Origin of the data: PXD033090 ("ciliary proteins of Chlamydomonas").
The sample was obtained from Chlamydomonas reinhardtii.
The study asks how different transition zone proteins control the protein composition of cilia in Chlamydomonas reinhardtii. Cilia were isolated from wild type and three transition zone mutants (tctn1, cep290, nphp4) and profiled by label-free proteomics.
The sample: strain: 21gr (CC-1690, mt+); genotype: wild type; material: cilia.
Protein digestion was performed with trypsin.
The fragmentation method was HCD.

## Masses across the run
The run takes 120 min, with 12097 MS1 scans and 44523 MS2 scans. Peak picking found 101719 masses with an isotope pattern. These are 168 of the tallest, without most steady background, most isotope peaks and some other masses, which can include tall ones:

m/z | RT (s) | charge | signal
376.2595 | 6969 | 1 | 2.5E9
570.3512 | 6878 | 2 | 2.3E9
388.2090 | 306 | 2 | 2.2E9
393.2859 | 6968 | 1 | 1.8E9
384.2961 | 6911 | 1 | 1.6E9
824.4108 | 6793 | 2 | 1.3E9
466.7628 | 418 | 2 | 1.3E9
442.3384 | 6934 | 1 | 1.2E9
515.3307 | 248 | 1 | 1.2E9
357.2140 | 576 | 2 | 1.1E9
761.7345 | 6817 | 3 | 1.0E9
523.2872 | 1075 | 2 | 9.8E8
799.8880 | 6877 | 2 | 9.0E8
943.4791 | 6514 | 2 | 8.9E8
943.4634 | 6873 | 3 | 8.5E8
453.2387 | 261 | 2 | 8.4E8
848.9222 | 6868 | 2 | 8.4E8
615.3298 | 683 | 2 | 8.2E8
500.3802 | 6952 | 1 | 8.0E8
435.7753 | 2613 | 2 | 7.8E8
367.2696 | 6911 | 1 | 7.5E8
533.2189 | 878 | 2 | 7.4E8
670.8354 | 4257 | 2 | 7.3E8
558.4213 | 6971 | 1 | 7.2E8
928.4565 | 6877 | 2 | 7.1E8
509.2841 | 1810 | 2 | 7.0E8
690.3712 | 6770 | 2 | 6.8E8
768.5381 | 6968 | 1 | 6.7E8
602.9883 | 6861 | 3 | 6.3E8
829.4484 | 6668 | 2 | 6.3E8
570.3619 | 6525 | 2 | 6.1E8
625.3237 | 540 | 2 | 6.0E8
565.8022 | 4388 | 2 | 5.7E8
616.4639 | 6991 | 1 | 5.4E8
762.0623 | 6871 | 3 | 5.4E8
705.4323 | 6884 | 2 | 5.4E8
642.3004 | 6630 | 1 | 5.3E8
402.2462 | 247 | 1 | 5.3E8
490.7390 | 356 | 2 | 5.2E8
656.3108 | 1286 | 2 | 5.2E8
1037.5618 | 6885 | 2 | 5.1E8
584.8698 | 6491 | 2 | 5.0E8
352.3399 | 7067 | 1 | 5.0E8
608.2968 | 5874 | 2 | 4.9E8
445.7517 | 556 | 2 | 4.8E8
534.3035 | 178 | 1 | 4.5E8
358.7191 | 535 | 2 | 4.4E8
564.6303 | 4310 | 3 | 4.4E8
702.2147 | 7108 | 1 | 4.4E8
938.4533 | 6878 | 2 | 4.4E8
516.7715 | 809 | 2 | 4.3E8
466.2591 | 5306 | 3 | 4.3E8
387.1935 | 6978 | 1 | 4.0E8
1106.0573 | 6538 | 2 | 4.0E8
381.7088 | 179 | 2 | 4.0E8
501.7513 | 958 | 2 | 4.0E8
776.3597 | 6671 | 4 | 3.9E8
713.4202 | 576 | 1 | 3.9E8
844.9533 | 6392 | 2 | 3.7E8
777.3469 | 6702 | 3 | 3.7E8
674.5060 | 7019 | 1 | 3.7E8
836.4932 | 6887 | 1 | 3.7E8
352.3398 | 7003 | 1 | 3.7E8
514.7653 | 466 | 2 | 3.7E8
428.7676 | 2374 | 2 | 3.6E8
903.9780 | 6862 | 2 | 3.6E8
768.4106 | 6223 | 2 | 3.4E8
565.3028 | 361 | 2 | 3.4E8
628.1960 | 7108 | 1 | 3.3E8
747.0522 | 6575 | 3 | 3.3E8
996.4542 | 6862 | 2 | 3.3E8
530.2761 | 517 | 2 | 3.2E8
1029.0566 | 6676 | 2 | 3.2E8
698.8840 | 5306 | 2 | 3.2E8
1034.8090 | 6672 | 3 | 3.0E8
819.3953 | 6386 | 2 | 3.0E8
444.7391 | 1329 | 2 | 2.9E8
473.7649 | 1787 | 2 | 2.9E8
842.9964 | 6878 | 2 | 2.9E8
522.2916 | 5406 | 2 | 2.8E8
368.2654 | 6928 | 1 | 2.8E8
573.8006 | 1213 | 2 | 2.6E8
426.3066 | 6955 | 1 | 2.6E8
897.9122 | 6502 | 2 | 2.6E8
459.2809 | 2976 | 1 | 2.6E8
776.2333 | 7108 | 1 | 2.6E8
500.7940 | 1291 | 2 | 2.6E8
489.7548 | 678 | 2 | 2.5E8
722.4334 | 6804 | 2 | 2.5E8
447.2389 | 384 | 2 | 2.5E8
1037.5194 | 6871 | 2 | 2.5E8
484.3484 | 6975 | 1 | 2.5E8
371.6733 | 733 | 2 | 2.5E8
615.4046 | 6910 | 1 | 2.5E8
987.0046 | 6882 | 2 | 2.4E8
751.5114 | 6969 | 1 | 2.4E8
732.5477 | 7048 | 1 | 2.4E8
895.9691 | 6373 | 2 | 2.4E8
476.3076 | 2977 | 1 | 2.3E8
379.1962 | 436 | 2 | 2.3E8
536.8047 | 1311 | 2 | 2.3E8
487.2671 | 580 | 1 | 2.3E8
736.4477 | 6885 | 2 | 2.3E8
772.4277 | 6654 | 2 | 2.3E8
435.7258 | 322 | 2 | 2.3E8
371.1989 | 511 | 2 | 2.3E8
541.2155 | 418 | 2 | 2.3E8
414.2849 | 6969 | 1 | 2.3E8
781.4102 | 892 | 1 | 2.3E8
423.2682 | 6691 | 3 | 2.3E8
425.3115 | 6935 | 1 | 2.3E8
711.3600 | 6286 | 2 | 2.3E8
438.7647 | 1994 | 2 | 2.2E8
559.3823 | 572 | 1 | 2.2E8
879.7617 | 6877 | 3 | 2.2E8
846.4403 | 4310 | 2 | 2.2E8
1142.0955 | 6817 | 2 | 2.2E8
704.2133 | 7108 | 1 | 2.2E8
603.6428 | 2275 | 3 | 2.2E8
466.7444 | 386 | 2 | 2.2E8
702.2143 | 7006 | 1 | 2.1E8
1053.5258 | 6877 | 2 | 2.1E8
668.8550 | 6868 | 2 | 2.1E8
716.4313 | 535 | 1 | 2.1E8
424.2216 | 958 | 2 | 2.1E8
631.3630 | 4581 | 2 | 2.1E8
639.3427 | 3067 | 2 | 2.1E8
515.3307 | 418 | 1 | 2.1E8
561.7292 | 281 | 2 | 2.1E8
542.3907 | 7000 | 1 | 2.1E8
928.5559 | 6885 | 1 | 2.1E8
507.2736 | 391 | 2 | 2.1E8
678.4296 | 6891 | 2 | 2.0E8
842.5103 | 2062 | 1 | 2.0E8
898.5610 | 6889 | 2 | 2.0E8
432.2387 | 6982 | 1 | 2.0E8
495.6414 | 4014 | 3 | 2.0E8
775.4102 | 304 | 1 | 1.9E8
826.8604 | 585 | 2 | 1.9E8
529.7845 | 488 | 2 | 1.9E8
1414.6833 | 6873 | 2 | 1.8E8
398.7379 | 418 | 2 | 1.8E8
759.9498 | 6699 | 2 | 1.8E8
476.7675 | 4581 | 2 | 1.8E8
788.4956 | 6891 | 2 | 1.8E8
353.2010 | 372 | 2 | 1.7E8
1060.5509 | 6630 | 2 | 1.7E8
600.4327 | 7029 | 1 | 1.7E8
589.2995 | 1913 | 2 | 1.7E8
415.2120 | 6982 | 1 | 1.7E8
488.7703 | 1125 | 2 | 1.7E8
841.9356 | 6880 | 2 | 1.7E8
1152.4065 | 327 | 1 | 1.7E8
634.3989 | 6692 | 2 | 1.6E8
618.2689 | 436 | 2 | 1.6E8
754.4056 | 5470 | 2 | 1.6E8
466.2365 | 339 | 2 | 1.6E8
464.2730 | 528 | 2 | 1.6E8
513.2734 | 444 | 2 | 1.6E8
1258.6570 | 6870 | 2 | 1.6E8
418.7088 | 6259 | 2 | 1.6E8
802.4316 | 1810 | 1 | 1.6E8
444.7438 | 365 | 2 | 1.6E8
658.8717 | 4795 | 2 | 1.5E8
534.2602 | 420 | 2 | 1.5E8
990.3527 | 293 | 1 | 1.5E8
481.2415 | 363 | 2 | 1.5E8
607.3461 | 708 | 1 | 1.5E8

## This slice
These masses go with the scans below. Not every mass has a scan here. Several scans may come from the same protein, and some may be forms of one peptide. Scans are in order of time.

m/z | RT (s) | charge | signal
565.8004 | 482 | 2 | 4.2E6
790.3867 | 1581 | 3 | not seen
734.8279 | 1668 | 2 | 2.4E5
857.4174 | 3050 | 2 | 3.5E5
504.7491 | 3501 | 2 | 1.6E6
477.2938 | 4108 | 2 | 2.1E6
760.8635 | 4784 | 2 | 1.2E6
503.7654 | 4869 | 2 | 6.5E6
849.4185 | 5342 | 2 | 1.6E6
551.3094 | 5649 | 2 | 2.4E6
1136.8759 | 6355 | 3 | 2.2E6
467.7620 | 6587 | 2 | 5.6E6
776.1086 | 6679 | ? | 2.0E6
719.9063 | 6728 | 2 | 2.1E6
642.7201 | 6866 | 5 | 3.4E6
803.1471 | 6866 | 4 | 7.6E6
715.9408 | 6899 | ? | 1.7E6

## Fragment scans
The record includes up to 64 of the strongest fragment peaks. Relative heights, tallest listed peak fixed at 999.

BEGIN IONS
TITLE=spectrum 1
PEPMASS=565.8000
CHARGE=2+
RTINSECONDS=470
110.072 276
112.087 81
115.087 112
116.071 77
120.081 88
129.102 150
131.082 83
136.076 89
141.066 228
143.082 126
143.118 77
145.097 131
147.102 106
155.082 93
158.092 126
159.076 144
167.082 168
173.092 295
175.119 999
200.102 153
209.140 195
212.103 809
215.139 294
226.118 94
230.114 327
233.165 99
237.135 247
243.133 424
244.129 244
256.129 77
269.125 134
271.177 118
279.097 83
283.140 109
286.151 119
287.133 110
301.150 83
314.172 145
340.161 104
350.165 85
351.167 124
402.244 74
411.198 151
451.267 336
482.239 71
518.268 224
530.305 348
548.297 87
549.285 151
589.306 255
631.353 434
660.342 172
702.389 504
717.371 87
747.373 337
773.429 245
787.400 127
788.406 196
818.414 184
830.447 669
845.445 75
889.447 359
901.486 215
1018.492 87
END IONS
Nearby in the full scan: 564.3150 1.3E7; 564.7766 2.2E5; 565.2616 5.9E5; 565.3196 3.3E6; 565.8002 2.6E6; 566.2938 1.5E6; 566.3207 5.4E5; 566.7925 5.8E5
Top hit: GTAAGAATGAGVAR
Probability: 99%
Matched peaks:
immonium R-NH3	112.09
AA-CO internal	115.09
a2	131.08
b2-H2O	141.07
AA internal	143.08
TA-CO internal	145.10
TA-H2O internal	155.08
y1-NH3	158.09
b2	159.08
TA internal	173.09
y1	175.12
AAG internal	200.10
b3-H2O	212.10
TAA-H2O internal	226.12
b3	230.11
TAA internal	244.13
b4-H2O	283.14
TGAG internal	287.13
b4	301.15
b5-H2O	340.16
y4	402.24
b6-H2O	411.20
b7-H2O	482.24
y6	530.31
y7	631.35
y8	702.39
y9	773.43
y10	830.45
y11	901.49

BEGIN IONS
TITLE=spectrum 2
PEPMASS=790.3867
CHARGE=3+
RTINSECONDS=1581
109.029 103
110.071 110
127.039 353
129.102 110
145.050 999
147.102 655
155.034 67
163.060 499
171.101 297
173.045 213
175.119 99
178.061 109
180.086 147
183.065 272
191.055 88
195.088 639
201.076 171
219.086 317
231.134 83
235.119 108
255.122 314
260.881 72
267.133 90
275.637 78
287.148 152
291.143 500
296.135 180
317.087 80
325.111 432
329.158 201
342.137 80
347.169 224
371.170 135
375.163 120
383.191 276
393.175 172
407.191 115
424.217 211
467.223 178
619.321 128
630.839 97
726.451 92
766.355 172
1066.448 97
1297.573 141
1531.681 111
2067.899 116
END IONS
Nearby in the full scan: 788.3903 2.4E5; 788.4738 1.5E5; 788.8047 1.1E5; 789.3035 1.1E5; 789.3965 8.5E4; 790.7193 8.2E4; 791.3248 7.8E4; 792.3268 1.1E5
Top hit: GHTVTVIEPHEESTATTTTGGSR as its M+1 isotope
Probability: 60%
Matched peaks:
immonium H	110.07
y1	175.12
y4-NH3^2+	180.09
b2	195.09
b3	296.14
y15^2+	766.36
y13	1297.57
y15	1531.68

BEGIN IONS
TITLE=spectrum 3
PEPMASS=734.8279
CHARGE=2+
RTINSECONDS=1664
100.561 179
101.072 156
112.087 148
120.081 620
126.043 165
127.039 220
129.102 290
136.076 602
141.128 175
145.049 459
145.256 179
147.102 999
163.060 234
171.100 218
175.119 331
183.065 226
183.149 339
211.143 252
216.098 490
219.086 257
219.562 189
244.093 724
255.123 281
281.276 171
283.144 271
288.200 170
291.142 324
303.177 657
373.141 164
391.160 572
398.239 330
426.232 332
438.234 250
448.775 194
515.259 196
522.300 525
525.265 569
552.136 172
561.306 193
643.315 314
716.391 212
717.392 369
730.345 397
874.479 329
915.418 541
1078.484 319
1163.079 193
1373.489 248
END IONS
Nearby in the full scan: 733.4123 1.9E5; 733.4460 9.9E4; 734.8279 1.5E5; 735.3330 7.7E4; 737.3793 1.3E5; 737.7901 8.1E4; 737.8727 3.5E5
Top hit: NEFYGQSGAPDAGR
Probability: 99%
Matched peaks:
immonium Q	101.07
immonium R-NH3	112.09
immonium F	120.08
immonium Y	136.08
y1	175.12
a2	216.10
b2	244.09
y3	303.18
b3	391.16
y5	515.26
y7	643.32
y8	730.35
y10	915.42
y11	1078.48

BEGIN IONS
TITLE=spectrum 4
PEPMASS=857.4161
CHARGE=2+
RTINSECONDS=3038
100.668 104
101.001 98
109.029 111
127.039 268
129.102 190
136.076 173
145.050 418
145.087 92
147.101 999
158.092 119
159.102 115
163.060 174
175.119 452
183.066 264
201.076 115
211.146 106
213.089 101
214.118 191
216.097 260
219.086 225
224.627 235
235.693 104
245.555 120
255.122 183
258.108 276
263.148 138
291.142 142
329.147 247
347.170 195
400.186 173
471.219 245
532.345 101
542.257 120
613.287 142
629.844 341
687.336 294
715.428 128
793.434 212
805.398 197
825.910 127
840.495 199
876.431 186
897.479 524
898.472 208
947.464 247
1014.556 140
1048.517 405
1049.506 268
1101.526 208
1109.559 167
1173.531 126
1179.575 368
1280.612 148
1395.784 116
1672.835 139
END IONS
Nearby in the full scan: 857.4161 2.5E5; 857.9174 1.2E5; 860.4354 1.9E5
Top hit: DAAAAAAAGM[+15.9949]PLPTANER
Probability: 99%
Matched peaks:
y1-NH3	158.09
y1	175.12
AAA internal	214.12
b3	258.11
b4	329.15
b5	400.19
b6	471.22
b7	542.26
b8	613.29
y6	687.34
y8	897.48
y10	1101.53

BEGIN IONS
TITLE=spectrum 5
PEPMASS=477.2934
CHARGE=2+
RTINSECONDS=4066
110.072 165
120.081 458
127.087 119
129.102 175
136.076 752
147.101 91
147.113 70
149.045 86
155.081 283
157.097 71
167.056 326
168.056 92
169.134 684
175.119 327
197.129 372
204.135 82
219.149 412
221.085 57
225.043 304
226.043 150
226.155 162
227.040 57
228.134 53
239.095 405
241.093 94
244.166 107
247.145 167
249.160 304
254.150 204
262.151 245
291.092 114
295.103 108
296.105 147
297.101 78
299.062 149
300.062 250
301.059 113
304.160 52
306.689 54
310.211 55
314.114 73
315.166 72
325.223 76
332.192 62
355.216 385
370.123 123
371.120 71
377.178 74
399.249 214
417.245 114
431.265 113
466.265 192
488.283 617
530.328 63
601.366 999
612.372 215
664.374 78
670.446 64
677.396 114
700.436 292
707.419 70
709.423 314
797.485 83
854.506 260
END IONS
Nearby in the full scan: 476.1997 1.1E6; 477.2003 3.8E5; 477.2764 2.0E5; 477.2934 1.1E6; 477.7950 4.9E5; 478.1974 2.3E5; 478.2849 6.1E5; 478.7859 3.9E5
Top hit: VGPVIALER
Probability: 99%
Matched peaks:
a2	129.10
b2	157.10
y1	175.12
a3	226.16
b3	254.15
y2	304.16
PVI internal	310.21
y7^2+	399.25
y3	417.25
y4	488.28
y5	601.37
y6	700.44
y7	797.49
y8	854.51

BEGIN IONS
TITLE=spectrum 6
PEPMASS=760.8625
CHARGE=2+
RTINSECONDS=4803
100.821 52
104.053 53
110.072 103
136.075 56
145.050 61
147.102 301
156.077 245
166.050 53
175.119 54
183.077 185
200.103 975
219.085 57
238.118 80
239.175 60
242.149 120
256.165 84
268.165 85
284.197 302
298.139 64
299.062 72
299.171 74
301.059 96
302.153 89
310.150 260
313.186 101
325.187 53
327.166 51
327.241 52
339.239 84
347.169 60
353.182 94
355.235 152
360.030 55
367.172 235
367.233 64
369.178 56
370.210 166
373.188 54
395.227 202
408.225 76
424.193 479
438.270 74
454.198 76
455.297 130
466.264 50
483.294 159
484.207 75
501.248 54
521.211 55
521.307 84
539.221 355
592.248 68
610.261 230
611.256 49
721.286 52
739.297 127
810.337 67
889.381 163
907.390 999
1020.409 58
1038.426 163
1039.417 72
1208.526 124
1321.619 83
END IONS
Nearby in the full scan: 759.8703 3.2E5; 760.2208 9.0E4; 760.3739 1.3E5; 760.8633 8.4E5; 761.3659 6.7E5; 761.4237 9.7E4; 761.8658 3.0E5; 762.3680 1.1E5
Top hit: AQLGLMPAEAN[+0.9840]GGPGH
Probability: 99%
Matched peaks:
immonium M	104.05
immonium H	110.07
y1	156.08
b2-NH3	183.08
b2	200.10
QL internal	242.15
LGL internal	284.20
PAE internal	298.14
QLG internal	299.17
GLM internal	302.15
y3	310.15
b3	313.19
b4-NH3	353.18
y4	367.17
PAEA internal	369.18
b4	370.21
y5	424.19
y10^2+	454.20
a5	455.30
b5-NH3	466.26
b5	483.29
PAEAN[+0.9840] internal	484.21
y6	539.22
y7	610.26
y8-H2O	721.29
y8	739.30
y9	810.34
y10-H2O	889.38
y10	907.39
y11-H2O	1020.41
y11	1038.43
y13	1208.53
y14	1321.62

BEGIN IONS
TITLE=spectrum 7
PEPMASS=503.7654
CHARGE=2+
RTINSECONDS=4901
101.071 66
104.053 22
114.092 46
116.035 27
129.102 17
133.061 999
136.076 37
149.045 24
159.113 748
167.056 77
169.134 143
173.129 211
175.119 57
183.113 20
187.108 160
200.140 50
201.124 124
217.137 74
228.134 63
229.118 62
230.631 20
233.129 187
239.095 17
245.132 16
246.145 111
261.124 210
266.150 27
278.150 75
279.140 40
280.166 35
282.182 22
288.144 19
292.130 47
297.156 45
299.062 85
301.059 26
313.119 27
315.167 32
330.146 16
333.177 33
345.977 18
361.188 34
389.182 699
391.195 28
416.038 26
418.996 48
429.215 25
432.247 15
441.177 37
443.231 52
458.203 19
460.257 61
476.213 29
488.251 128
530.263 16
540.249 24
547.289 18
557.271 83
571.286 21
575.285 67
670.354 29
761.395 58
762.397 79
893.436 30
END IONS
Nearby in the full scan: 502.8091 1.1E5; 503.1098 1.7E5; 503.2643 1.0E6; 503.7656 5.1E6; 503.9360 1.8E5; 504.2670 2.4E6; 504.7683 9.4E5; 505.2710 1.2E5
Top hit: unknown

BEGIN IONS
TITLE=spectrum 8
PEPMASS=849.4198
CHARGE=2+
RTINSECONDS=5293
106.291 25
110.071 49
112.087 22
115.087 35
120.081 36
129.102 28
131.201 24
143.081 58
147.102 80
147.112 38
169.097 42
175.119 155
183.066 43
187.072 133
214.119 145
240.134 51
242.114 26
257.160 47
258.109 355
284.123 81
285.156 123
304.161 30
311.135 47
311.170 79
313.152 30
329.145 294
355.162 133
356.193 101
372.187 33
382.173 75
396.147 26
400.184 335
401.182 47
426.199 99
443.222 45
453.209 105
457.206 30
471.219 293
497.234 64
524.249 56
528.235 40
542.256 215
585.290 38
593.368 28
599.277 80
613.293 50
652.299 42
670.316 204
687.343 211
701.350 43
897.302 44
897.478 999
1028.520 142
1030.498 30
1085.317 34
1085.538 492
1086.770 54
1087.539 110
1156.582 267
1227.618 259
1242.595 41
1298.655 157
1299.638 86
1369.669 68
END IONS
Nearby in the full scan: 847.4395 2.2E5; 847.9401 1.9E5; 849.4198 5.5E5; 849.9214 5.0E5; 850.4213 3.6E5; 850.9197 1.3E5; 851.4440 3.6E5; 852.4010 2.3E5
Compared with scan 4, this peptide measures about 15.99 Da lighter. Shared peaks include scan 4's b4, b5, b6, b7, b8, y1, y6 and y8. Moved by the same mass: that scan's y10 to 1085.54.
Top hit: DAAAAAAAGMPLPTANER
Probability: 99%
Matched peaks:
immonium R-NH3	112.09
AA-CO internal	115.09
AA internal	143.08
y1	175.12
b2	187.07
AAA internal	214.12
b3	258.11
AAAA internal	285.16
y2	304.16
b4-H2O	311.14
b4	329.15
a5	372.19
b5-H2O	382.17
b5	400.18
y3-NH3	401.18
a6	443.22
b6-H2O	453.21
b6	471.22
b7-H2O	524.25
b7	542.26
b8	613.29
b9-H2O	652.30
b9	670.32
y6	687.34
y8	897.48
y9	1028.52
y10	1085.54
y11	1156.58
y12	1227.62
y13	1298.66

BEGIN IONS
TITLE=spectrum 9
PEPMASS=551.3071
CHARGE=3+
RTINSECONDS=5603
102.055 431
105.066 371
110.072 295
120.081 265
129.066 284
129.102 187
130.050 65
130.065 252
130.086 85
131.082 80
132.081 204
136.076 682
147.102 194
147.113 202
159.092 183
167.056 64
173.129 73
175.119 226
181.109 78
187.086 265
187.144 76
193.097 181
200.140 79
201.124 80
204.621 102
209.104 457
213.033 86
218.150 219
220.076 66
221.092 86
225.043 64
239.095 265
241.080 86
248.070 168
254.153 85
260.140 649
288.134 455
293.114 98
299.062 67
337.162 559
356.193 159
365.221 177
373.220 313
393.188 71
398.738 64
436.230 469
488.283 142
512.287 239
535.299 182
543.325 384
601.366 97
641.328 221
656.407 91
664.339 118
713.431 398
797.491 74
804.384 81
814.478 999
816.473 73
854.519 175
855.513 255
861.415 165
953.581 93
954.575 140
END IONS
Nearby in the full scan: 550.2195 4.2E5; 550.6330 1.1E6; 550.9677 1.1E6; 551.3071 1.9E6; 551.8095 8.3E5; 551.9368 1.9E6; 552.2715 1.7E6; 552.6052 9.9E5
Top hit: SC[+57.0215]LQAHVGPVIALER as its M+2 isotope
Probability: 75%
Matched peaks:
immonium E	102.06
immonium H	110.07
y1	175.12
a2	220.08
b2	248.07
y4	488.28
y5	601.37
y7	797.49
y8	854.52
y9	953.58

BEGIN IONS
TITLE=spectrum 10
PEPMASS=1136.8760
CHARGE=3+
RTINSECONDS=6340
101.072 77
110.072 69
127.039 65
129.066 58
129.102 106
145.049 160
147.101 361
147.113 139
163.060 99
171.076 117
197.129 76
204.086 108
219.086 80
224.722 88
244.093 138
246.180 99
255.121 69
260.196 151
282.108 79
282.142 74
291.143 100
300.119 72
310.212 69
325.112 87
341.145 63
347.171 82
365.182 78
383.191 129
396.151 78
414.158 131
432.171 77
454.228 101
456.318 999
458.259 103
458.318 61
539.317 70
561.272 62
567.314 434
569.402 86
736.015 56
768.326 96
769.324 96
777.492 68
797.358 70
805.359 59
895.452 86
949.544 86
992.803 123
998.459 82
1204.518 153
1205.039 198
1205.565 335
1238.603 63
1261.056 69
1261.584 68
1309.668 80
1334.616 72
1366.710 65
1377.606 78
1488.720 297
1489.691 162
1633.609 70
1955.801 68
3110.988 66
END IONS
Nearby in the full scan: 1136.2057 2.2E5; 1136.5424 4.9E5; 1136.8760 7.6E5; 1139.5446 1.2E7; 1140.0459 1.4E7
Top hit: GADSTPPSTALPGGGGGGGGVDSTSGSSADGDAHIPVIK as its M+2 isotope
Probability: 90%
Matched peaks:
a2	101.07
immonium H	110.07
b2	129.07
y1-H2O	129.10
y1	147.11
b3	244.09
y2	260.20
PPS internal	282.14
IPV internal	310.21
STPP internal	383.19
b5-H2O	414.16
b5	432.17
PPSTA internal	454.23
y4	456.32
PPSTAL internal	567.31
y5	569.40
y7	777.49
y9	949.54
y13	1309.67
y14	1366.71

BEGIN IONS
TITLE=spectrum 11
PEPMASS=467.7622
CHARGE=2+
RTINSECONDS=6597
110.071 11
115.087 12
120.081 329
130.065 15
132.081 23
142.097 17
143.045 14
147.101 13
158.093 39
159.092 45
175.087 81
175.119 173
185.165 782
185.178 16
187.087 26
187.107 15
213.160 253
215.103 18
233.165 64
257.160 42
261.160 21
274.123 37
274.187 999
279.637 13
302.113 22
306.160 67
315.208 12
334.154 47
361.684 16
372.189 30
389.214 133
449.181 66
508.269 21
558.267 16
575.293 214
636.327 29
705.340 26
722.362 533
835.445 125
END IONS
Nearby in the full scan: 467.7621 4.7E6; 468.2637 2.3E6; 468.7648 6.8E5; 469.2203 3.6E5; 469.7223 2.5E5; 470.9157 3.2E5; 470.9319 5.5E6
Top hit: VLFWDVR
Probability: 99%
Matched peaks:
immonium F	120.08
y1-NH3	158.09
immonium W	159.09
y1	175.12
a2	185.17
DV-CO internal	187.11
b2	213.16
DV internal	215.10
LF-CO internal	233.17
y2-NH3	257.16
LF internal	261.16
y2	274.19
y4-NH3^2+	279.64
WD internal	302.11
FW-CO internal	306.16
FW internal	334.15
y5^2+	361.68
y3-NH3	372.19
y3	389.21
FWD internal	449.18
y4-NH3	558.27
y4	575.29
y5-NH3	705.34
y5	722.36
y6	835.45

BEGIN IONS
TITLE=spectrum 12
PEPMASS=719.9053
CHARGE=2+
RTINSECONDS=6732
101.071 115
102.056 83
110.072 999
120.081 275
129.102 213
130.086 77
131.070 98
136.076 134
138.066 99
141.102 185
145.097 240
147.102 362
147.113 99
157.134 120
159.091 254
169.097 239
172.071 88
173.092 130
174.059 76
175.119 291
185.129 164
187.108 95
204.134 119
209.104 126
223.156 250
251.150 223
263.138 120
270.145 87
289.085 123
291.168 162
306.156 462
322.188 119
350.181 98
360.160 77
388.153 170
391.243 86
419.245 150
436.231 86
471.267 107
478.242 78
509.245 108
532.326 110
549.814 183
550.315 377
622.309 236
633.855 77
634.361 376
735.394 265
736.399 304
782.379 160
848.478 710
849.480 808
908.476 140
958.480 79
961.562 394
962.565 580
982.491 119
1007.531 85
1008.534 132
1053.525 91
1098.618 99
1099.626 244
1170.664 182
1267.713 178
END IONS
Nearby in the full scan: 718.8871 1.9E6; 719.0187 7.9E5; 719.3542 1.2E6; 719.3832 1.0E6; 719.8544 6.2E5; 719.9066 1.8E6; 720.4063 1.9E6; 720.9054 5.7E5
Top hit: TAPAHILLWNFR
Probability: 99%
Matched peaks:
immonium H	110.07
immonium F	120.08
a2	145.10
immonium W	159.09
b2	173.09
y1	175.12
b3	270.15
PAH internal	306.16
y2	322.19
y3	436.23
b5	478.24
PAHIL internal	532.33
y8^2+	549.81
y4	622.31
y10^2+	633.86
y5	735.39
y6	848.48
y7	961.56
y8	1098.62

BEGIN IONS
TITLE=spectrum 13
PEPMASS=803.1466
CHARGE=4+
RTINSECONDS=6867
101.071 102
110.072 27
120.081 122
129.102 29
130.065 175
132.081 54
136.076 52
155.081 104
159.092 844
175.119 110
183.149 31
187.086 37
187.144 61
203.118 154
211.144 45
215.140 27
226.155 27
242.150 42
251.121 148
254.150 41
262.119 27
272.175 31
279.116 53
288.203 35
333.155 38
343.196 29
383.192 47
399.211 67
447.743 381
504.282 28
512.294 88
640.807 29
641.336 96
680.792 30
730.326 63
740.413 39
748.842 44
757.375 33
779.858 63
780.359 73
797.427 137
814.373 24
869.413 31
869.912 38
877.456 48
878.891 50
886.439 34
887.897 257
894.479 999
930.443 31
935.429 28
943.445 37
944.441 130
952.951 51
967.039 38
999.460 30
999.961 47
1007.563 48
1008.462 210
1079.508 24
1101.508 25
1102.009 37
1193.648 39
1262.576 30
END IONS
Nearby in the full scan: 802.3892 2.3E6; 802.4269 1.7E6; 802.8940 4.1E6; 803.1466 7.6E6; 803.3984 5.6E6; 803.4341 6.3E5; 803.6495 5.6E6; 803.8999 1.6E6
Top hit: FMTDTQFSHHQVVTDLQWLPGVEISHR as its M+1 isotope
Probability: 98%
Matched peaks:
immonium Q	101.07
immonium H	110.07
immonium F	120.08
PG internal	155.08
immonium W	159.09
y1	175.12
LP-CO internal	183.15
LP internal	211.14
LQ internal	242.15
a2	251.12
PGV internal	254.15
b2	279.12
PGVE internal	383.19
y3	399.21
y8^2+	447.74
y9^2+	504.28
y4	512.29
y5	641.34
b11^2+	680.79
b12^2+	730.33
y6	740.41
b13^2+	779.86
b13^2+ M+1	780.36
y7	797.43
y8-NH3	877.46
b15-H2O^2+	878.89
b15^2+	887.90
y8	894.48
b16-H2O^2+	935.43
b16^2+	944.44
b17-H2O^2+	999.46
b17-NH3^2+	999.96
y9	1007.56
b17^2+	1008.46
b18^2+	1101.51
b18^2+ M+1	1102.01
y10	1193.65

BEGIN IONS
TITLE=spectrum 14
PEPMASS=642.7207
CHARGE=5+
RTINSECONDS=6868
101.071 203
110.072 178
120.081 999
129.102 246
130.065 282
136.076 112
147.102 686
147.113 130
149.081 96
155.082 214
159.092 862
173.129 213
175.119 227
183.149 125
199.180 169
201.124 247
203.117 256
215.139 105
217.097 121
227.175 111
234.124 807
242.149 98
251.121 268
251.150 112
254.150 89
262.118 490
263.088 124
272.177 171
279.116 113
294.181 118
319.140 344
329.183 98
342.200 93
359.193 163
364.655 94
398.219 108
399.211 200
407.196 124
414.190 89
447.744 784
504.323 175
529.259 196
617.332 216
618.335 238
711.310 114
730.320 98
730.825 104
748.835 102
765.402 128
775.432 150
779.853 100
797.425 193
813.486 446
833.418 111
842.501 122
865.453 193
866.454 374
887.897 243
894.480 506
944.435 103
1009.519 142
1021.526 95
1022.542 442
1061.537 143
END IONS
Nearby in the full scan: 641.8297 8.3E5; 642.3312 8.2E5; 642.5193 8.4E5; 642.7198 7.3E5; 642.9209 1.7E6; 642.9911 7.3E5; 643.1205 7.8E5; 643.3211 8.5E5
Top hit: FMTDTQFSHHQVVTDLQWLPGVEISHR as its M+1 isotope
Probability: 90%
Matched peaks:
immonium Q	101.07
immonium H	110.07
immonium F	120.08
immonium W	159.09
y1	175.12
a2	251.12
PGV internal	254.15
b2	279.12
VEI internal	342.20
y3	399.21
y8^2+	447.74
b12^2+	730.32
b12^2+ M+1	730.83
b13^2+	779.85
y7	797.43
y15-H2O^2+	866.45
b15^2+	887.90
y8	894.48
b16^2+	944.44

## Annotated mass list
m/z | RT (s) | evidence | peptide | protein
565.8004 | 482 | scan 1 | GTAAGAATGAGVAR | Uncharacterized protein (A0A2K3DWV8)
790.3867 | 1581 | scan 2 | GHTVTVIEPHEESTATTTTGGSR as its M+1 isotope (uncertain) | Uncharacterized protein (A0A2K3DWV8), if the peptide is right
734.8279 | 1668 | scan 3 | NEFYGQSGAPDAGR | Uncharacterized protein (A0A2K3DWV8)
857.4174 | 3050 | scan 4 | DAAAAAAAGM[+15.9949]PLPTANER | Uncharacterized protein (A8J3B6)
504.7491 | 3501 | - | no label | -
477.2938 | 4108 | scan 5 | VGPVIALER | Uncharacterized protein (A8J3B6)
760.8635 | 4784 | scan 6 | AQLGLMPAEAN[+0.9840]GGPGH | Uncharacterized protein (A8J3B6)
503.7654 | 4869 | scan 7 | no label | -
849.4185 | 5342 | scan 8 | DAAAAAAAGMPLPTANER | Uncharacterized protein (A8J3B6)
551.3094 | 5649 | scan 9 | SC[+57.0215]LQAHVGPVIALER as its M+2 isotope (uncertain) | Uncharacterized protein (A8J3B6), if the peptide is right
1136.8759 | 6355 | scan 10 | GADSTPPSTALPGGGGGGGGVDSTSGSSADGDAHIPVIK as its M+2 isotope | Uncharacterized protein (A8J3B6)
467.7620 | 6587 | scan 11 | VLFWDVR | Uncharacterized protein (A8J3B6)
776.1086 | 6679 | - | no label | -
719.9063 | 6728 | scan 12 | TAPAHILLWNFR | Uncharacterized protein (A8J3B6)
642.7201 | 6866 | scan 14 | FMTDTQFSHHQVVTDLQWLPGVEISHR as its M+1 isotope | Uncharacterized protein (A8J3B6)
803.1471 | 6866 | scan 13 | FMTDTQFSHHQVVTDLQWLPGVEISHR as its M+1 isotope | Uncharacterized protein (A8J3B6)
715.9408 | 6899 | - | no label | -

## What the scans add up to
- Scans 1 and 3: 2 peptides of Uncharacterized protein (CHLRE_03g168000v5, A0A2K3DWV8). These scans cover residues 22-35 and 514-527 of its 956 residues. Scan 2 may belong here too.
- Scans 4, 5, 6, 8, 10, 11, 12, 13 and 14: 7 peptides of Uncharacterized protein (CHLRE_16g674515v5, A8J3B6). These scans cover residues 499-510, 586-624, 627-653, 678-684, 770-778, 964-981 and 1009-1024 of its 1024 residues. Scan 9 may belong here too.